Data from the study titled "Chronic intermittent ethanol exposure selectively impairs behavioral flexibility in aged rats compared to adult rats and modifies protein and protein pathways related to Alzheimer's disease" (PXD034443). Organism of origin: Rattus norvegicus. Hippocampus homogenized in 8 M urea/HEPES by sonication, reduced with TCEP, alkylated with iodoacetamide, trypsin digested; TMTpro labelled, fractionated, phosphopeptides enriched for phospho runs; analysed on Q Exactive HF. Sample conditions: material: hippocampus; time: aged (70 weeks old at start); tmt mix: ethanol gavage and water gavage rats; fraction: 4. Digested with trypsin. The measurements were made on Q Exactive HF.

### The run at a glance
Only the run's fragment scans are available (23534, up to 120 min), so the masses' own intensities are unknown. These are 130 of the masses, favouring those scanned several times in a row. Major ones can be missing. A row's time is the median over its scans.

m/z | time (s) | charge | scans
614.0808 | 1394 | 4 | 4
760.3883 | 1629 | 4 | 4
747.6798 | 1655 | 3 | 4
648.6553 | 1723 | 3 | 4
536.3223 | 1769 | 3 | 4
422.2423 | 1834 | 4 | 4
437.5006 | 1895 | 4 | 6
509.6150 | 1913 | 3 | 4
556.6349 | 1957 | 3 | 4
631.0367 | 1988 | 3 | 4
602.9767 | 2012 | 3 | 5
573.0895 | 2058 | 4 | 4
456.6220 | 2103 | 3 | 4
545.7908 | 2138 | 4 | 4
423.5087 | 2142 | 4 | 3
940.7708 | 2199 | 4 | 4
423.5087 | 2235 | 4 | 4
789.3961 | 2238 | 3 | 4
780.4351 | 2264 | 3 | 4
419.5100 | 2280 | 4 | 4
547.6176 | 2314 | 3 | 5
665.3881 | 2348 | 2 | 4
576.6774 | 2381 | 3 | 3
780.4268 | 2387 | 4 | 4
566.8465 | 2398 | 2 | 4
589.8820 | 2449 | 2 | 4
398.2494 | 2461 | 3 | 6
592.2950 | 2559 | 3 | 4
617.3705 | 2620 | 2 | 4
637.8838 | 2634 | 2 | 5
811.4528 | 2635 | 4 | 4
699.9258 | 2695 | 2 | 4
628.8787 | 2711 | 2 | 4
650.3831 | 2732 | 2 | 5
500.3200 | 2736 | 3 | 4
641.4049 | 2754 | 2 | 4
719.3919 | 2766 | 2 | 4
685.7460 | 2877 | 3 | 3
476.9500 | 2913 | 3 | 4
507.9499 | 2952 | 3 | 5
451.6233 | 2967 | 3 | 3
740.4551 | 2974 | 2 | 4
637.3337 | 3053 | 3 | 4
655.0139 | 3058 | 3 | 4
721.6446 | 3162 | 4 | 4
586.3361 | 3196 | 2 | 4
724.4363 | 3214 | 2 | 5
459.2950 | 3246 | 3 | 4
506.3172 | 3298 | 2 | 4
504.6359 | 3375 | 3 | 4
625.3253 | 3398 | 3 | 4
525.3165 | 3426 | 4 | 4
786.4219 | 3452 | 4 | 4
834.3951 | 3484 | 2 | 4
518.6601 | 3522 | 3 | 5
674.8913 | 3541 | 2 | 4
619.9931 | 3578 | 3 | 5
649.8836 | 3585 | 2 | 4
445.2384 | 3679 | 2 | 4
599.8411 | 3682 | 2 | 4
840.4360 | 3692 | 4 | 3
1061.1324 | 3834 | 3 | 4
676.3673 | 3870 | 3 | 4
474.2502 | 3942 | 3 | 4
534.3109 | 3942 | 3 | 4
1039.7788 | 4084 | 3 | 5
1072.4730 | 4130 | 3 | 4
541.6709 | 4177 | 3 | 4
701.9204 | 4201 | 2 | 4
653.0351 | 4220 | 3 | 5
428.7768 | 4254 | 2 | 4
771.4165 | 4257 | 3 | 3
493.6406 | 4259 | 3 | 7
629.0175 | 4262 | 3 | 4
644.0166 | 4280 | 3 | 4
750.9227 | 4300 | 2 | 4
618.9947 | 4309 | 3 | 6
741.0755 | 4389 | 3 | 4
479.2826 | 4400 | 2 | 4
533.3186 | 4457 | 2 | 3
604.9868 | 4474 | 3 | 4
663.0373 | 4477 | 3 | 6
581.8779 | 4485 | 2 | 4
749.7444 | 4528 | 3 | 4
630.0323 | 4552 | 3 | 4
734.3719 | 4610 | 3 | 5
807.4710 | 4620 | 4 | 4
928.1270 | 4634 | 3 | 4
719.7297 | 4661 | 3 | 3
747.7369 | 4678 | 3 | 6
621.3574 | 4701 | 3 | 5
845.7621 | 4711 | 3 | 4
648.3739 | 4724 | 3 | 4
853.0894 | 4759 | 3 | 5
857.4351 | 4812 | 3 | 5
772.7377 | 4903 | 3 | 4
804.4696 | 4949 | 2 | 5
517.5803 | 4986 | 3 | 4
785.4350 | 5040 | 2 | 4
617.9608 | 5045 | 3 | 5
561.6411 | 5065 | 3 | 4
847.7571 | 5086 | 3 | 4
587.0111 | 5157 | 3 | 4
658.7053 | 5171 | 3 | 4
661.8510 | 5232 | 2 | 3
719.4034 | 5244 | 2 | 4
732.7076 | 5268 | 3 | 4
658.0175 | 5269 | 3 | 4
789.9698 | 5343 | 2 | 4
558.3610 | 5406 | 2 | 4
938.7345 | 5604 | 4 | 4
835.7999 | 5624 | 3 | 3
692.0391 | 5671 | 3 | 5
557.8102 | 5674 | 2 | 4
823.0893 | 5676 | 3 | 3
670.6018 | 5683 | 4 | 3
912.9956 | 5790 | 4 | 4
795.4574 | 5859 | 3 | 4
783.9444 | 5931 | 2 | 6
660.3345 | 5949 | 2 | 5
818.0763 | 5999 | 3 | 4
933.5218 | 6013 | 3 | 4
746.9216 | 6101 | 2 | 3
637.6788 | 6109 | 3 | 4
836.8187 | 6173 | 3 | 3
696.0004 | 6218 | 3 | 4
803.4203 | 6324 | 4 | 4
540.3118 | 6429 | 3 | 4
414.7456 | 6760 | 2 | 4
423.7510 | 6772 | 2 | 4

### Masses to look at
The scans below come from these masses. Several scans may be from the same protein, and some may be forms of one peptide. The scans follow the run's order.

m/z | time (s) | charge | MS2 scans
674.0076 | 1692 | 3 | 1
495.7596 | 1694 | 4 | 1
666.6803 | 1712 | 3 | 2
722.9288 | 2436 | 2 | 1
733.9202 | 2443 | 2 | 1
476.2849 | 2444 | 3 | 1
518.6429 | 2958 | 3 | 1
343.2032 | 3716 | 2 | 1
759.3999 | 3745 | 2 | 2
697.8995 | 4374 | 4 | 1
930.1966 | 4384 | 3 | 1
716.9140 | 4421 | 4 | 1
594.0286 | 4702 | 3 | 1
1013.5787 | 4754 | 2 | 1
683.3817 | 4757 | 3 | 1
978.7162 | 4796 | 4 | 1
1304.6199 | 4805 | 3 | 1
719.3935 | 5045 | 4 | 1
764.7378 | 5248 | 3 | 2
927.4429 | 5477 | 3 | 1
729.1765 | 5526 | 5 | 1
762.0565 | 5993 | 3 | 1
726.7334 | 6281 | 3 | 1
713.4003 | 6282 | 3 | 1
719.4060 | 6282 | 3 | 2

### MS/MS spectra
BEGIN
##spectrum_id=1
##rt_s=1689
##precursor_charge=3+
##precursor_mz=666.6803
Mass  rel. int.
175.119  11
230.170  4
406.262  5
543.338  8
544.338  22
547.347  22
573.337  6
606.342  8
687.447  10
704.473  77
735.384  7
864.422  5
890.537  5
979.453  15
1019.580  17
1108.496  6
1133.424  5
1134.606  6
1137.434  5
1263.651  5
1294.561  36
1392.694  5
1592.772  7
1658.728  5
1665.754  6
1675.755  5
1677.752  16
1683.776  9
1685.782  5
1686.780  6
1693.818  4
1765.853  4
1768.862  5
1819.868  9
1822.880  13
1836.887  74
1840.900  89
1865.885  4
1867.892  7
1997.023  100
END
Assigned peaks:
175.119,y(1) +R
704.473,y(3) +PK[TMTpro]
890.537,y(5) +AD
1019.580,y(6) +E
1134.606,y(7) +D
1263.651,y(8) +E
1392.694,y(9) +E
1592.772,y(11) +AE
406.262,b(1) +[TMTpro]-T
606.342,b(3) +AE
735.384,b(4) +E
864.422,b(5) +E
979.453,b(6) +D
1108.496,b(7) +E
1294.561,b(9) +AD
687.447,y(3)-NH3
Candidate peptides: {"[TMTpro]-TAEEEDEADPK[TMTpro]R": 0.99}

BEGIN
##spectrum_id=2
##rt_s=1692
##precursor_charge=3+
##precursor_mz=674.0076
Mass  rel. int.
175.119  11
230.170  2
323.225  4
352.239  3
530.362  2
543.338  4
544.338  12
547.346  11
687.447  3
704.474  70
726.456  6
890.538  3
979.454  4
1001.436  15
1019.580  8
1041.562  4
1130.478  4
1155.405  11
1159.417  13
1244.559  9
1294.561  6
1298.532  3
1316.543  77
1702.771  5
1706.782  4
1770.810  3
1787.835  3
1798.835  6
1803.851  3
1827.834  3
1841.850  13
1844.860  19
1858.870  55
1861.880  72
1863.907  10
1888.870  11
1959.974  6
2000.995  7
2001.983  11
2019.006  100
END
Assigned peaks:
175.119,y(1) +R
704.474,y(3) +PK[TMTpro]
890.538,y(5) +AD
1019.580,y(6) +E
1001.436,b(6)
1130.478,b(7) +E
1316.543,b(9) +AD
687.447,y(3)-NH3
1298.532,b(9)-H2O
Candidate peptides: {"[TMTpro]-TAEEEDEADPK[TMTpro]R with a sodium ion in place of a proton (+21.982 Da) (unlocalised)": 0.40}

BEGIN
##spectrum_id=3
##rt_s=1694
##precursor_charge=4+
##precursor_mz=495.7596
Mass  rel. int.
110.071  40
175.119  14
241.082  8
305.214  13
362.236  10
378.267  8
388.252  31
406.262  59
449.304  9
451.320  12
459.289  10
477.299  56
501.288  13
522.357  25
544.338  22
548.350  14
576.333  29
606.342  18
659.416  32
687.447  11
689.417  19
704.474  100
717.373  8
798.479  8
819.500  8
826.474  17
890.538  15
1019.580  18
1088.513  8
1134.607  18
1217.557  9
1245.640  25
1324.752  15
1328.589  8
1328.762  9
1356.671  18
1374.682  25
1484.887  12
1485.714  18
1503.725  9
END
Against scan 1, the neutral mass is about 18.01 Da lighter. The peaks in common include scan 1's b(1), b(3), y(1), y(3), y(5), y(6) and y(7). Moved by the same mass: scan 1's b(4) to 717.373, y(9) to 1374.682.
Assigned peaks:
175.119,y(1) +R
704.474,y(3) +PK[TMTpro]
819.500,y(4) +D
890.538,y(5) +A
1019.580,y(6) +E
1134.607,y(7) +D
1374.682,y(9) +E[Dehydrated]E
1503.725,y(10) +E
406.262,b(1) +[TMTpro]-T
477.299,b(2) +A
606.342,b(3) +E
717.373,b(4) +E[Dehydrated]
687.447,y(3)-NH3
501.288,y(6)-H2O^2+
1245.640,y(8)-H2O
1356.671,y(9)-H2O
1485.714,y(10)-H2O
459.289,b(2)-H2O
378.267,a(1)
449.304,a(2)
241.082,int. EE[Dehydrated]
305.214,whole tag
Candidate peptides: {"[TMTpro]-TAEE[Dehydrated]EDEADPK[TMTpro]R": 0.75, "[TMTpro]-TAEEE[Dehydrated]DEADPK[TMTpro]R": 0.10}

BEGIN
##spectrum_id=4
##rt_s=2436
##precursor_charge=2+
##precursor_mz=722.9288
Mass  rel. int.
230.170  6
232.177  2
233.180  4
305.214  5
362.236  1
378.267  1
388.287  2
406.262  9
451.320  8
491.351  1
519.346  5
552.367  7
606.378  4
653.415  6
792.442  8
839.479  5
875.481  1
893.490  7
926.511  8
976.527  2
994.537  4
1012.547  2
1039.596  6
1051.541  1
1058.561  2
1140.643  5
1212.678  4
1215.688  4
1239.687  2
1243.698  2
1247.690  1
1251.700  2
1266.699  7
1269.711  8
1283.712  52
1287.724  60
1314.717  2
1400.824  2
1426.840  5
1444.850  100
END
Assigned peaks:
451.320,y(1) +K[TMTpro]
552.367,y(2) +T
653.415,y(3) +T
839.479,y(5) +DA
926.511,y(6) +S
1039.596,y(7) +L
406.262,b(1) +[TMTpro]-T
519.346,b(2) +L
606.378,b(3) +S
792.442,b(5) +DA
893.490,b(6) +T
994.537,b(7) +T
875.481,b(6)-H2O
976.527,b(7)-H2O
378.267,a(1)
491.351,a(2)
1444.850,precursor
305.214,whole tag
Candidate peptides: {"[TMTpro]-TLSDATTK[TMTpro]": 0.99}

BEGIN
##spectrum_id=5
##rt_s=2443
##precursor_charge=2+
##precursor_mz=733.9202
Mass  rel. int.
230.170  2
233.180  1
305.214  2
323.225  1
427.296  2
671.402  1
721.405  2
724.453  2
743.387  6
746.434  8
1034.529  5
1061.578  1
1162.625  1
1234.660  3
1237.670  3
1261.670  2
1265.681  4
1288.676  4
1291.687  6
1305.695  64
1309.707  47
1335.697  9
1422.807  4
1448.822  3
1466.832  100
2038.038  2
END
Assigned peaks:
724.453,y(4)
1061.578,y(7) +LSD[Cation:Na]
743.387,b(4)
1466.832,precursor
305.214,whole tag
Candidate peptides: {"[TMTpro]-TLSDATTK[TMTpro] plus a sodium ion in place of a proton (+21.982 Da), site not determined": 0.40}

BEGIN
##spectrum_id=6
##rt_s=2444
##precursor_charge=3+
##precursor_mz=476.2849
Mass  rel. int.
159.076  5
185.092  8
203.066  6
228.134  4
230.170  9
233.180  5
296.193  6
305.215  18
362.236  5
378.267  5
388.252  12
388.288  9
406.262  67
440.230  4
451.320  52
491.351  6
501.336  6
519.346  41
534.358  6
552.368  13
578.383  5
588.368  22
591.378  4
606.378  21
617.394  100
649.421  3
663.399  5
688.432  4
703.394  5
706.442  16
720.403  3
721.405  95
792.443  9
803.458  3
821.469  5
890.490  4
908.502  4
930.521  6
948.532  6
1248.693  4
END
Compared with scan 4, this peptide measures about 18.01 Da lighter. Shared peaks include scan 4's b(1), b(2), b(3), b(5), y(1) and y(2). Moved by the same mass: scan 4's y(5) to 821.469, y(6) to 908.502.
Assigned peaks:
451.320,y(1) +K[TMTpro]
552.368,y(2) +T
706.442,y(4) +AT[Dehydrated]
821.469,y(5) +D
908.502,y(6) +S
406.262,b(1) +[TMTpro]-T
519.346,b(2) +L
606.378,b(3) +S
721.405,b(4) +D
792.443,b(5) +A
534.358,y(2)-H2O
617.394,y(3)-H2O
688.432,y(4)-H2O
803.458,y(5)-H2O
890.490,y(6)-H2O
501.336,b(2)-H2O
588.368,b(3)-H2O
703.394,b(4)-H2O
378.267,a(1)
491.351,a(2)
578.383,a(3)
185.092,int. T[Dehydrated]T
203.066,int. SD
305.215,whole tag
Candidate peptides: {"[TMTpro]-TLSDAT[Dehydrated]TK[TMTpro]": 0.85}

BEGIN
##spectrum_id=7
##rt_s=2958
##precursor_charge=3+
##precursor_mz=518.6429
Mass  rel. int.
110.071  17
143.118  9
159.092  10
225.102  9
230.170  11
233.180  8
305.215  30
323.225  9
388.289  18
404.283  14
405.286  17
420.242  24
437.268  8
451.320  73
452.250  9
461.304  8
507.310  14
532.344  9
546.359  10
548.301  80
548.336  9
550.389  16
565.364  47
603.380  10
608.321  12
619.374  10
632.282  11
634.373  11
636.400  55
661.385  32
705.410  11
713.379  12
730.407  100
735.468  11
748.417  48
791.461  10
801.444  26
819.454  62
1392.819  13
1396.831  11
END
Assigned peaks:
451.320,y(1) +K[TMTpro]
565.364,y(2) +N
636.400,y(3) +A
735.468,y(4) +V
420.242,b(1) +[TMTpro]-D
548.301,b(2) +Q
661.385,b(3) +L
748.417,b(4) +S
819.454,b(5) +A
548.336,y(2)-NH3
619.374,y(3)-NH3
730.407,b(4)-H2O
801.444,b(5)-H2O
791.461,a(5)
305.215,whole tag
Candidate peptides: {"[TMTpro]-DQLSAVANK[TMTpro]": 0.99}

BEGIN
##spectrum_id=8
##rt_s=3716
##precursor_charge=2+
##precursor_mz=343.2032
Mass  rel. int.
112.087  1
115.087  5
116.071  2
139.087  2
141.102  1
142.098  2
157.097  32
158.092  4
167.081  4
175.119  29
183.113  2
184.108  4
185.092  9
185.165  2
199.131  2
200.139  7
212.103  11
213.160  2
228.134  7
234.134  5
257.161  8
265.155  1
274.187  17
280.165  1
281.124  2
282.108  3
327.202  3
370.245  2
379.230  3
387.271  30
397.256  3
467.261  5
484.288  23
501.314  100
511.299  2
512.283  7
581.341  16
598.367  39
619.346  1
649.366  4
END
Assigned peaks: none made
Candidate peptides: unassigned

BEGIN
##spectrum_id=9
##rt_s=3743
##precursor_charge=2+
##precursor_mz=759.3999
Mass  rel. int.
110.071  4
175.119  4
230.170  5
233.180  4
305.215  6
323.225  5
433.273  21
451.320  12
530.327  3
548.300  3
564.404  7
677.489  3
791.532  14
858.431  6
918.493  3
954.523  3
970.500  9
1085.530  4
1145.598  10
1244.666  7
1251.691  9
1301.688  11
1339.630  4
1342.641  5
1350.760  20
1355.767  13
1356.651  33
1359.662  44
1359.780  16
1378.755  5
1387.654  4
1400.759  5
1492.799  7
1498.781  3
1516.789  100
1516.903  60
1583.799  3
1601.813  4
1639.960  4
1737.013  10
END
Assigned peaks:
175.119,y(1) +R
970.500,y(8)
1085.530,y(9) +D
433.273,b(1) +[TMTpro]-Q
548.300,b(2) +D
858.431,b(4) +YF
305.215,whole tag
Candidate peptides: {"[TMTpro]-QDYFPTLSSR": 0.90}

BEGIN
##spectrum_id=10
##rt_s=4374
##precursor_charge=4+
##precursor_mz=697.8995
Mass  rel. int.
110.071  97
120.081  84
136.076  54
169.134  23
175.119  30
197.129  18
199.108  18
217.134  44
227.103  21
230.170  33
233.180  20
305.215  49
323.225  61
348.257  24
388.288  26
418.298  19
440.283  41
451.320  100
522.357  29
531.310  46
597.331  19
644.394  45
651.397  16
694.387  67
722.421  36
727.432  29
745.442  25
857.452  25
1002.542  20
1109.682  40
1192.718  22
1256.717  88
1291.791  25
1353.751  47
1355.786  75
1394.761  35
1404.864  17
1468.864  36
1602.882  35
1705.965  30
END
Assigned peaks:
175.119,y(1) +R
597.331,y(5)
694.387,y(6) +P
857.452,y(7) +Y
1353.751,b(7)
1705.965,b(11)
136.076,Imm-Y
305.215,whole tag
Candidate peptides: {"[TMTpro]-EDSTPSK[TMTpro]PVVGIIYPPPEVR": 0.90}

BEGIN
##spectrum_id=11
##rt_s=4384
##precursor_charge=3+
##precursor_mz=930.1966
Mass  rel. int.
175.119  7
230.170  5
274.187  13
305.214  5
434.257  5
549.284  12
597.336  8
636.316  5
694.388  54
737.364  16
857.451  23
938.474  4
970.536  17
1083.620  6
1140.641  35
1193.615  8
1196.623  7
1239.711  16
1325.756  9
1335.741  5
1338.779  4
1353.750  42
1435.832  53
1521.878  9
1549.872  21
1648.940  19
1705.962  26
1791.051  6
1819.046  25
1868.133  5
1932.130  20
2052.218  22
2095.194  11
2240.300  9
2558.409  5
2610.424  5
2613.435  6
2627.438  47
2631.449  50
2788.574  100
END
The same neutral mass as scan 10, in a different charge state and at about the same time. Recurring here: scan 10's b(7), b(11), y(1), y(5), y(6) and y(7).
Assigned peaks:
175.119,y(1) +R
274.187,y(2) +V
597.336,y(5) +PPE
694.388,y(6) +P
857.451,y(7) +Y
970.536,y(8) +I
1083.620,y(9) +I
1140.641,y(10) +G
1239.711,y(11) +V
1338.779,y(12) +V
1435.832,y(13) +P
1868.133,y(14) +K[TMTpro]
2052.218,y(16) +PS
2240.300,y(18) +ST
434.257,b(1) +[TMTpro]-E
549.284,b(2) +D
636.316,b(3) +S
737.364,b(4) +T
1353.750,b(7) +PSK[TMTpro]
1549.872,b(9) +PV
1648.940,b(10) +V
1705.962,b(11) +G
1819.046,b(12) +I
1932.130,b(13) +I
2095.194,b(14) +Y
1335.741,b(7)-H2O
1325.756,a(7)
1521.878,a(9)
1791.051,a(12)
2788.574,precursor
305.214,whole tag
Candidate peptides: {"[TMTpro]-EDSTPSK[TMTpro]PVVGIIYPPPEVR": 0.99}

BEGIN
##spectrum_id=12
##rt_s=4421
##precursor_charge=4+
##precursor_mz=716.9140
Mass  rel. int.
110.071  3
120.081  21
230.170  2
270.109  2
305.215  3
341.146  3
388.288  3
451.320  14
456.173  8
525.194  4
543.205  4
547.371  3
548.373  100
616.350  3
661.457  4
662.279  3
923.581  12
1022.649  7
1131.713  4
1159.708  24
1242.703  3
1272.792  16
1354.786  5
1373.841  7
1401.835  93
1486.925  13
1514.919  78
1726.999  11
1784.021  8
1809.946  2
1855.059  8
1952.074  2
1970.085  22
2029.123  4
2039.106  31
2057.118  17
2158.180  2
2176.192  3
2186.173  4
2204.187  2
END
Assigned peaks:
451.320,y(1) +K[TMTpro]
548.373,y(2) +P
661.457,y(3) +I
923.581,b(3) +[TMTpro]-AK[TMTpro]D
1022.649,b(4) +V
1159.708,b(5) +H
1272.792,b(6) +L
1401.835,b(7) +E
1514.919,b(8) +I
1726.999,b(10) +PD
1784.021,b(11) +G
1855.059,b(12) +A
1970.085,b(13) +D
2057.118,b(14) +S
2204.187,b(15) +F
1952.074,b(13)-H2O
2039.106,b(14)-H2O
2186.173,b(15)-H2O
1131.713,a(5)
1373.841,a(7)
1486.925,a(8)
2029.123,a(14)
2176.192,a(15)
270.109,int. PDG
341.146,int. PDGA
456.173,int. PDGAD
543.205,int. PDGADS
110.071,Imm-H
120.081,Imm-F
305.215,whole tag
Candidate peptides: {"[TMTpro]-AK[TMTpro]DVHLEIPDGADSFIPK[TMTpro]": 0.99}

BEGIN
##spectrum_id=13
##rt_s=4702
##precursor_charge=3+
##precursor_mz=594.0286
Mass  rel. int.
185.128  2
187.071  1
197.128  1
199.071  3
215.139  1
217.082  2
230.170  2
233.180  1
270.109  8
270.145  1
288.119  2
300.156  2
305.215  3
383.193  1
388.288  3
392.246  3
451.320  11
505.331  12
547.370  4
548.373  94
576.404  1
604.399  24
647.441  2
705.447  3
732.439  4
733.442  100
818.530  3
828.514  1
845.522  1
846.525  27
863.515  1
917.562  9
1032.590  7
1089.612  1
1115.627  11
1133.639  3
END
Assigned peaks:
451.320,y(1) +K[TMTpro]
548.373,y(2) +P
647.441,y(3) +V
863.515,y(5) +DT
392.246,b(1) +[TMTpro]-S
505.331,b(2) +L
604.399,b(3) +V
733.442,b(4) +E
846.525,b(5) +I
917.562,b(6) +A
1032.590,b(7) +D
1133.639,b(8) +T
828.514,b(5)-H2O
1115.627,b(8)-H2O
576.404,a(3)
705.447,a(4)
818.530,a(5)
185.128,int. IA
187.071,int. AD
197.128,int. VP
199.071,int. DT-H2O
217.082,int. DT
270.109,int. ADT-H2O
288.119,int. ADT
300.156,int. IAD
305.215,whole tag
Candidate peptides: {"[TMTpro]-SLVEIADTVPK[TMTpro]": 0.99}

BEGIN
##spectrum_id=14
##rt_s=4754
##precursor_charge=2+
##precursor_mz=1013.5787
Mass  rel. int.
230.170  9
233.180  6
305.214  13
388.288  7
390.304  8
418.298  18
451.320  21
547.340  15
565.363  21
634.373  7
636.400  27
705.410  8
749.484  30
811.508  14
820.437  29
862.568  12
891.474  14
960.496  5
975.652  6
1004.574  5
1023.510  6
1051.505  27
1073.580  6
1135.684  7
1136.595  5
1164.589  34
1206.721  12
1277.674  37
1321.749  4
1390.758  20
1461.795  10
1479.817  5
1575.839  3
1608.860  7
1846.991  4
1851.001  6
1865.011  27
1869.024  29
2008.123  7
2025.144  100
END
Assigned peaks:
451.320,y(1) +K[TMTpro]
565.363,y(2) +N
636.400,y(3) +A
749.484,y(4) +L
862.568,y(5) +I
975.652,y(6) +L
1135.684,y(7) +C[Carbamidomethyl]
1206.721,y(8) +A
1321.749,y(9) +D
1479.817,y(11) +SA
1608.860,y(12) +E
418.298,b(1) +[TMTpro]-I
547.340,b(2) +E
634.373,b(3) +S
705.410,b(4) +A
820.437,b(5) +D
891.474,b(6) +A
1051.505,b(7) +C[Carbamidomethyl]
1164.589,b(8) +L
1277.674,b(9) +I
1390.758,b(10) +L
1461.795,b(11) +A
1575.839,b(12) +N
390.304,a(1)
1023.510,a(7)
1136.595,a(8)
1004.574,precursor-H2O^2+
305.214,whole tag
Candidate peptides: {"[TMTpro]-IESADAC[Carbamidomethyl]LILANK[TMTpro]": 0.99}

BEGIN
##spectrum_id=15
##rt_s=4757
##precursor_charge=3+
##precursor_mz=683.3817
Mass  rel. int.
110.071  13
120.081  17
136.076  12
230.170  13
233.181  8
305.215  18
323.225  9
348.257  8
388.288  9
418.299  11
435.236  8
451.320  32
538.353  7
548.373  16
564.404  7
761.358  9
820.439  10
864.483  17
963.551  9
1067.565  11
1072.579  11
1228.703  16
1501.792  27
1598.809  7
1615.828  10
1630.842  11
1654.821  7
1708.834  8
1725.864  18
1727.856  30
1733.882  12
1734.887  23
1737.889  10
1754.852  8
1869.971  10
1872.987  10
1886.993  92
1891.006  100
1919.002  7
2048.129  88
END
Assigned peaks: none made
Candidate peptides: unassigned

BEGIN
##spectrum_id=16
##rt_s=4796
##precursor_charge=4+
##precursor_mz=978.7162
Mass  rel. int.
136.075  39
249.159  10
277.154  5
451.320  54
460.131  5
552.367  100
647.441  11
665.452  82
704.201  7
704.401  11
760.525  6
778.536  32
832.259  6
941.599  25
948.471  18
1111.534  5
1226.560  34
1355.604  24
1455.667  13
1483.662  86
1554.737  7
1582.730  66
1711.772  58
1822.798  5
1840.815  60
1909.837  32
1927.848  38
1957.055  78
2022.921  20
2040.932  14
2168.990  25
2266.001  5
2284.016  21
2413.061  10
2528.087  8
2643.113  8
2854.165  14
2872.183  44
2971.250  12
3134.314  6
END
Assigned peaks:
451.320,y(1) +K[TMTpro]
552.367,y(2) +T
665.452,y(3) +L
778.536,y(4) +I
941.599,y(5) +Y
704.401,b(3) +[TMTpro]-RQD
948.471,b(5) +ED
1111.534,b(6) +Y
1226.560,b(7) +D
1355.604,b(8) +E
1483.662,b(9) +Q
1582.730,b(10) +V
1711.772,b(11) +E
1840.815,b(12) +E
1927.848,b(13) +S
2040.932,b(14) +L
2168.990,b(15) +Q
2284.016,b(16) +D
2413.061,b(17) +E
2528.087,b(18) +D
2643.113,b(19) +D
2872.183,b(21) +ND
2971.250,b(22) +V
3134.314,b(23) +Y
647.441,y(3)-H2O
760.525,y(4)-H2O
1822.798,b(12)-H2O
1909.837,b(13)-H2O
2022.921,b(14)-H2O
2266.001,b(16)-H2O
2854.165,b(21)-H2O
1455.667,a(9)
1554.737,a(10)
249.159,int. YI-CO
277.154,int. YI
460.131,int. DDND
136.075,Imm-Y
Candidate peptides: {"[TMTpro]-RQDEDYDEQVEESLQDEDDNDVYILTK[TMTpro]": 0.99}

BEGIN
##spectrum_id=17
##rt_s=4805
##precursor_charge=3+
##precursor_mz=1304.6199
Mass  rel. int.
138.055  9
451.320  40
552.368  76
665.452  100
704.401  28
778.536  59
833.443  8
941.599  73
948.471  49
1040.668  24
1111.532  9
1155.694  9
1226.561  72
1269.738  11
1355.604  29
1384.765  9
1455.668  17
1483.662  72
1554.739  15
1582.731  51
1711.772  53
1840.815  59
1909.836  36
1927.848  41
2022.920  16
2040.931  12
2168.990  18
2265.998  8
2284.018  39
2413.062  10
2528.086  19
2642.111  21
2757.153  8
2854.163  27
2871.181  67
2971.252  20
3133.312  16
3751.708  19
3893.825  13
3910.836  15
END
Same neutral mass as scan 16, at another charge and at about the same time. Shared peaks include scan 16's b(17), b(18), b(22), y(1), y(2), y(3), y(4) and y(5).
Assigned peaks:
451.320,y(1) +K[TMTpro]
552.368,y(2) +T
665.452,y(3) +L
778.536,y(4) +I
941.599,y(5) +Y
1040.668,y(6) +V
1155.694,y(7) +D
1269.738,y(8) +N
1384.765,y(9) +D
704.401,b(3) +[TMTpro]-RQD
833.443,b(4) +E
948.471,b(5) +D
1111.532,b(6) +Y
1226.561,b(7) +D
1355.604,b(8) +E
1483.662,b(9) +Q
1582.731,b(10) +V
1711.772,b(11) +E
1840.815,b(12) +E
1927.848,b(13) +S
2040.931,b(14) +L
2168.990,b(15) +Q
2284.018,b(16) +D
2413.062,b(17) +E
2528.086,b(18) +D
2757.153,b(20) +DN
2971.252,b(22) +DV
1909.836,b(13)-H2O
2022.920,b(14)-H2O
2265.998,b(16)-H2O
2854.163,b(21)-H2O
1455.668,a(9)
1554.739,a(10)
Candidate peptides: {"[TMTpro]-RQDEDYDEQVEESLQDEDDNDVYILTK[TMTpro]": 0.98}

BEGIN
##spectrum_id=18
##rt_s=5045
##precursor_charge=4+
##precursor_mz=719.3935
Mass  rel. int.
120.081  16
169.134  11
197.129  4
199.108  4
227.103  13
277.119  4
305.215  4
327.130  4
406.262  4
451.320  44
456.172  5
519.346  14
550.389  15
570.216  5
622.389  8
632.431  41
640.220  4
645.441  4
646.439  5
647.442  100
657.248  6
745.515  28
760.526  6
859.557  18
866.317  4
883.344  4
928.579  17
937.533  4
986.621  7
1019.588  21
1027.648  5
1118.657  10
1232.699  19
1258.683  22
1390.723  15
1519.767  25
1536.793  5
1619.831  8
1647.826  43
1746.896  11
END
Assigned peaks:
451.320,y(1) +K[TMTpro]
550.389,y(2) +V
647.442,y(3) +P
760.526,y(4) +I
986.621,y(6) +PE
406.262,b(1) +[TMTpro]-T
519.346,b(2) +L
632.431,b(3) +I
745.515,b(4) +L
859.557,b(5) +N
1019.588,b(6) +C[Carbamidomethyl]
1118.657,b(7) +V
1232.699,b(8) +N
169.134,int. PV-CO
197.129,int. PV
199.108,int. PE-CO
227.103,int. PE
327.130,int. NPD
456.172,int. PDNE
570.216,int. PDNEN
657.248,int. PDNENS
305.215,whole tag
Candidate peptides: {"[TMTpro]-TLILNC[Carbamidomethyl]VNPDNENSPEIPVK[TMTpro]": 0.99}

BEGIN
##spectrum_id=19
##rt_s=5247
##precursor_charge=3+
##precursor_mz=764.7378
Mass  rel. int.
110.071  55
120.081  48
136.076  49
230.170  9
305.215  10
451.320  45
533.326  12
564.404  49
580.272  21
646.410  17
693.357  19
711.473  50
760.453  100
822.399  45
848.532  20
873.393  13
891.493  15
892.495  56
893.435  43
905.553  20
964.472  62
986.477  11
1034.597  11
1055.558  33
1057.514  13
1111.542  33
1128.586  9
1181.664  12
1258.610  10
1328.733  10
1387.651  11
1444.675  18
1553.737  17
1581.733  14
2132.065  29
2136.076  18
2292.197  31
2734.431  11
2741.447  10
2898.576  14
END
Assigned peaks:
451.320,y(1) +K[TMTpro]
564.404,y(2) +L
711.473,y(3) +F
848.532,y(4) +H
905.553,y(5) +G
1034.597,y(6) +E
1181.664,y(7) +F
1328.733,y(8) +F
580.272,b(2) +[TMTpro]-C[Carbamidomethyl]D
693.357,b(3) +L
822.399,b(4) +E
893.435,b(5) +A
964.472,b(6) +A
1111.542,b(7) +F
1258.610,b(8) +F
1387.651,b(9) +E
1444.675,b(10) +G
1581.733,b(11) +H
1553.737,a(11)
2292.197,precursor
110.071,Imm-H
120.081,Imm-F
305.215,whole tag
Candidate peptides: {"[TMTpro]-C[Carbamidomethyl]DLEAAFFEGHFLK[TMTpro]": 0.99}

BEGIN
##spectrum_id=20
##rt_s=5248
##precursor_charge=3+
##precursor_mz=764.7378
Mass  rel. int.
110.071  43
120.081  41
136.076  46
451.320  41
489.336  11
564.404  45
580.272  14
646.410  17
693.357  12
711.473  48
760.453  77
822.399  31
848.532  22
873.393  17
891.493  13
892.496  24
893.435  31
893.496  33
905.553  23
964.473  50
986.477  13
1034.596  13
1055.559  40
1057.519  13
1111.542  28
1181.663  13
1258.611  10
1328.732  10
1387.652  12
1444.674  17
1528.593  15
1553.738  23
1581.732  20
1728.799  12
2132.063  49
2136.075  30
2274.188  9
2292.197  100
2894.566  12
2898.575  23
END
The same precursor as scan 19 and at about the same time. Recurring here: that scan's y(1), y(2), y(3), y(4), y(5), y(6), y(7) and y(8).
Assigned peaks:
451.320,y(1) +K[TMTpro]
564.404,y(2) +L
711.473,y(3) +F
848.532,y(4) +H
905.553,y(5) +G
1034.596,y(6) +E
1181.663,y(7) +F
1328.732,y(8) +F
580.272,b(2) +[TMTpro]-C[Carbamidomethyl]D
693.357,b(3) +L
822.399,b(4) +E
893.435,b(5) +A
964.473,b(6) +A
1111.542,b(7) +F
1258.611,b(8) +F
1387.652,b(9) +E
1444.674,b(10) +G
1581.732,b(11) +H
1728.799,b(12) +F
1553.738,a(11)
2292.197,precursor
110.071,Imm-H
120.081,Imm-F
Candidate peptides: {"[TMTpro]-C[Carbamidomethyl]DLEAAFFEGHFLK[TMTpro]": 0.99}

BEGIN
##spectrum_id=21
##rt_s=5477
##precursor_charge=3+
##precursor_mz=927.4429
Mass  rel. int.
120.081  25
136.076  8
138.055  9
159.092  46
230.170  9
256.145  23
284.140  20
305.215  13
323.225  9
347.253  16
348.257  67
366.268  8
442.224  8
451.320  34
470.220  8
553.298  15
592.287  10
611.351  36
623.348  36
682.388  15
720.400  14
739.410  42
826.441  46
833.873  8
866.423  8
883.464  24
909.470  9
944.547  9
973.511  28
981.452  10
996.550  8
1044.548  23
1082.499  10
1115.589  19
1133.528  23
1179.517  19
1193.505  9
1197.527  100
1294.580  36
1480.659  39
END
Assigned peaks:
592.287,y(5)
623.348,b(3) +[TMTpro]-GNF
720.400,b(4) +P
883.464,b(5) +Y
996.550,b(6) +L
120.081,Imm-F
136.076,Imm-Y
305.215,whole tag
Candidate peptides: {"[TMTpro]-GNFPYLSAFGDLDQNQDGC[Carbamidomethyl]ISR with an M+2 precursor": 0.60}

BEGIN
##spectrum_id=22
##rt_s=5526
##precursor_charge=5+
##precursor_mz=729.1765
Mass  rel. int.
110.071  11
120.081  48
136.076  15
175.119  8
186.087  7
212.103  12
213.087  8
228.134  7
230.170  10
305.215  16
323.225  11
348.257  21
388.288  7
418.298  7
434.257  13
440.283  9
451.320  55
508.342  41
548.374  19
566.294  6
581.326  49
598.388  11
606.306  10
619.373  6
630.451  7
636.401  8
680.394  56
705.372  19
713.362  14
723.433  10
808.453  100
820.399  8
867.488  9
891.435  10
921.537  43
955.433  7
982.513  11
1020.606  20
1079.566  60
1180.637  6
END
Assigned peaks:
451.320,y(1) +K[TMTpro]
508.342,y(2) +G
636.401,y(3) +Q
723.433,y(4) +S
867.488,y(6) +GS
982.513,y(7) +N[Deamidated]
1079.566,y(8) +P
434.257,b(1) +[TMTpro]-E
581.326,b(2) +F
680.394,b(3) +V
808.453,b(4) +Q
921.537,b(5) +L
1020.606,b(6) +V
1180.637,b(7) +C[Carbamidomethyl]
619.373,y(3)-NH3
186.087,int. GQ
212.103,int. NP
213.087,int. PD
228.134,int. VQ
120.081,Imm-F
305.215,whole tag
Candidate peptides: {"[TMTpro]-EFVQLVC[Carbamidomethyl]PDAGQQAGQVGFLNPN[Deamidated]GSSQGK[TMTpro]": 0.98}

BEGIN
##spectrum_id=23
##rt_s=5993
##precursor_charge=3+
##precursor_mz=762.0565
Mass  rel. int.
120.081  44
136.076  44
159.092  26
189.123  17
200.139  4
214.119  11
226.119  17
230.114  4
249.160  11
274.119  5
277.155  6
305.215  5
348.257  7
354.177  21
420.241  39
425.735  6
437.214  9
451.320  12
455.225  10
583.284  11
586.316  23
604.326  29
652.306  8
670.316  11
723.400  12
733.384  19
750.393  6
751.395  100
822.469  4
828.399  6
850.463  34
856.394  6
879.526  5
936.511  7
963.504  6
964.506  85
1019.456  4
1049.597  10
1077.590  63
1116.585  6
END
Assigned peaks:
189.123,y(2) +LG
420.241,b(1) +[TMTpro]-D
604.326,b(3) +PS
751.395,b(4) +F
850.463,b(5) +V
964.506,b(6) +N
1077.590,b(7) +I
586.316,b(3)-H2O
733.384,b(4)-H2O
723.400,a(4)
822.469,a(5)
936.511,a(6)
1049.597,a(7)
214.119,int. VN
226.119,int. PQ
230.114,int. QT
249.160,int. YL-CO
274.119,int. SW
277.155,int. YL
354.177,int. PQQ
455.225,int. PQQT
583.284,int. PQQTQ
670.316,int. PQQTQS
120.081,Imm-F
136.076,Imm-Y
159.092,Imm-W
305.215,whole tag
Candidate peptides: {"[TMTpro]-DPSFVNIPQQTQSWYLG": 0.90}

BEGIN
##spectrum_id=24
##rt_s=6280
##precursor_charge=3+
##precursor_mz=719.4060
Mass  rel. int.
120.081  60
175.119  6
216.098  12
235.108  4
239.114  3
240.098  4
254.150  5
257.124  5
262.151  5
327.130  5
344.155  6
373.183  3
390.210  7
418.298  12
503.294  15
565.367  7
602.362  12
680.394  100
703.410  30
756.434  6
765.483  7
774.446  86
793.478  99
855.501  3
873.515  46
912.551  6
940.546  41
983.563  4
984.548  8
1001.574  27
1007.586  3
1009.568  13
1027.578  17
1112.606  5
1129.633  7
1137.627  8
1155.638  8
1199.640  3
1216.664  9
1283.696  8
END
Assigned peaks:
175.119,y(1) +R
262.151,y(2) +S
390.210,y(3) +Q
503.294,y(4) +I
602.362,y(5) +V
703.410,y(6) +T
774.446,y(7) +A
873.515,y(8) +V
1001.574,y(9) +Q
1129.633,y(10) +Q
1216.664,y(11) +S
418.298,b(1) +[TMTpro]-L
565.367,b(2) +F
680.394,b(3) +D
793.478,b(4) +I
940.546,b(5) +F
1027.578,b(6) +S
1155.638,b(7) +Q
1283.696,b(8) +Q
373.183,y(3)-NH3
756.434,y(7)-H2O
855.501,y(8)-H2O
983.563,y(9)-H2O
984.548,y(9)-NH3
1112.606,y(10)-NH3
1199.640,y(11)-NH3
1009.568,b(6)-H2O
1137.627,b(7)-H2O
765.483,a(4)
912.551,a(5)
216.098,int. SQ
235.108,int. FS
257.124,int. QQ
344.155,int. SQQ
120.081,Imm-F
Candidate peptides: {"[TMTpro]-LFDIFSQQVATVIQSR": 0.99}

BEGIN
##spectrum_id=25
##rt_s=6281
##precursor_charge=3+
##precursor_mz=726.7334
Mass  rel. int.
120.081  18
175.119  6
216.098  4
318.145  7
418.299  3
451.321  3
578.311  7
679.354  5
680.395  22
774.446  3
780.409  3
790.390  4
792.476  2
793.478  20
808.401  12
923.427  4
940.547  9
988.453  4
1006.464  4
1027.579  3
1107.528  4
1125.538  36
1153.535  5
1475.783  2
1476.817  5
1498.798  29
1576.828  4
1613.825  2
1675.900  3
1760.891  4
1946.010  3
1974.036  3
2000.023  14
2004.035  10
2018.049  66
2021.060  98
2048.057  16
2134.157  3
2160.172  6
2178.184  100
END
Assigned peaks: none made
Candidate peptides: no peptide assigned

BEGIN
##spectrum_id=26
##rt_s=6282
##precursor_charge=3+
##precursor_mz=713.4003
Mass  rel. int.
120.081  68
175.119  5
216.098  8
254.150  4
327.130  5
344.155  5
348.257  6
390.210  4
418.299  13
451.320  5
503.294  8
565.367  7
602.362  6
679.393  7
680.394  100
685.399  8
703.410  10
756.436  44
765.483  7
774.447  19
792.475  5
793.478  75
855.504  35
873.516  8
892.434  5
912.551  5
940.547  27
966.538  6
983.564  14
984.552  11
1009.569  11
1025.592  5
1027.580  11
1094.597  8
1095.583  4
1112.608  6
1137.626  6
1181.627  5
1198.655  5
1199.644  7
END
Assigned peaks: none made
Candidate peptides: no peptide assigned

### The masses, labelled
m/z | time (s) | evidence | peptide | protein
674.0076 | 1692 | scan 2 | [TMTpro]-TAEEEDEADPK[TMTpro]R plus a sodium ion in place of a proton (+21.982 Da), site not determined (only a guess) | Ptms, if the peptide is right
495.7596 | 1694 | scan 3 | [TMTpro]-TAEE[Dehydrated]EDEADPK[TMTpro]R (site uncertain) | Ptms
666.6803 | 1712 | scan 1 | [TMTpro]-TAEEEDEADPK[TMTpro]R | Ptms
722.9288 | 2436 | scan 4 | [TMTpro]-TLSDATTK[TMTpro] | Cyrib
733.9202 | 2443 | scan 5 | [TMTpro]-TLSDATTK[TMTpro], carrying a sodium ion in place of a proton (+21.982 Da) at an undetermined site (only a guess) | Cyrib, if the peptide is right
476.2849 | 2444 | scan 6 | [TMTpro]-TLSDAT[Dehydrated]TK[TMTpro] | Cyrib
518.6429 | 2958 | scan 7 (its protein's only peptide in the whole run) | [TMTpro]-DQLSAVANK[TMTpro] | Commd9 (rests on one peptide)
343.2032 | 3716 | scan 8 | not assigned | -
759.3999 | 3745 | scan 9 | [TMTpro]-QDYFPTLSSR | Plxna2
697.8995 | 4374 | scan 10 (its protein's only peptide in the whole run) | [TMTpro]-EDSTPSK[TMTpro]PVVGIIYPPPEVR | Sf3a1 (rests on one peptide)
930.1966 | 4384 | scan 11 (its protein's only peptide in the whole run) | [TMTpro]-EDSTPSK[TMTpro]PVVGIIYPPPEVR | Sf3a1 (rests on one peptide)
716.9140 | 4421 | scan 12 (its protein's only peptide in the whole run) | [TMTpro]-AK[TMTpro]DVHLEIPDGADSFIPK[TMTpro] | Relch (rests on one peptide)
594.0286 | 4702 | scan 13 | [TMTpro]-SLVEIADTVPK[TMTpro] | Ipo5
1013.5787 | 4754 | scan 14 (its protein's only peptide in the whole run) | [TMTpro]-IESADAC[Carbamidomethyl]LILANK[TMTpro] | Kcnma1 (rests on one peptide)
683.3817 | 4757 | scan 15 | not assigned | -
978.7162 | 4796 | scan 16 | [TMTpro]-RQDEDYDEQVEESLQDEDDNDVYILTK[TMTpro] | Ipo5
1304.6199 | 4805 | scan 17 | [TMTpro]-RQDEDYDEQVEESLQDEDDNDVYILTK[TMTpro] | Ipo5
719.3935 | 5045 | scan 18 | [TMTpro]-TLILNC[Carbamidomethyl]VNPDNENSPEIPVK[TMTpro] | Plxna2
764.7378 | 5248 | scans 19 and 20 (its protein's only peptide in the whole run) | [TMTpro]-C[Carbamidomethyl]DLEAAFFEGHFLK[TMTpro] | Fhip2a (rests on one peptide)
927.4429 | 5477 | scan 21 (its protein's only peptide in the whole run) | [TMTpro]-GNFPYLSAFGDLDQNQDGC[Carbamidomethyl]ISR with an M+2 precursor (uncertain) | Rasgrp2, if the peptide is right (rests on one peptide)
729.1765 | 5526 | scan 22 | [TMTpro]-EFVQLVC[Carbamidomethyl]PDAGQQAGQVGFLNPN[Deamidated]GSSQGK[TMTpro] | Nfia
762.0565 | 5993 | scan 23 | [TMTpro]-DPSFVNIPQQTQSWYLG | Nfia
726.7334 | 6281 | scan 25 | not assigned | -
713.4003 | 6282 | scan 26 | not assigned | -
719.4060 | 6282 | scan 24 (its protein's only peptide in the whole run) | [TMTpro]-LFDIFSQQVATVIQSR | Vps35 (rests on one peptide)

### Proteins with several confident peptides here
- Scans 9 and 18: 2 peptides of Plexin-A2 (Plxna2, D3ZWP6). These scans cover residues 192-201 and 1499-1518 of its 1894 residues.
- Scans 13, 16 and 17: 2 peptides of Importin 5 (Ipo5, A0ABK0LAL4). These scans cover residues 384-394 and 960-986 of its 1242 residues.
- Scans 22 and 23: 2 peptides of Nuclear factor 1 A-type (Nfia, P09414). These scans cover residues 398-426 and 493-509 of its 509 residues.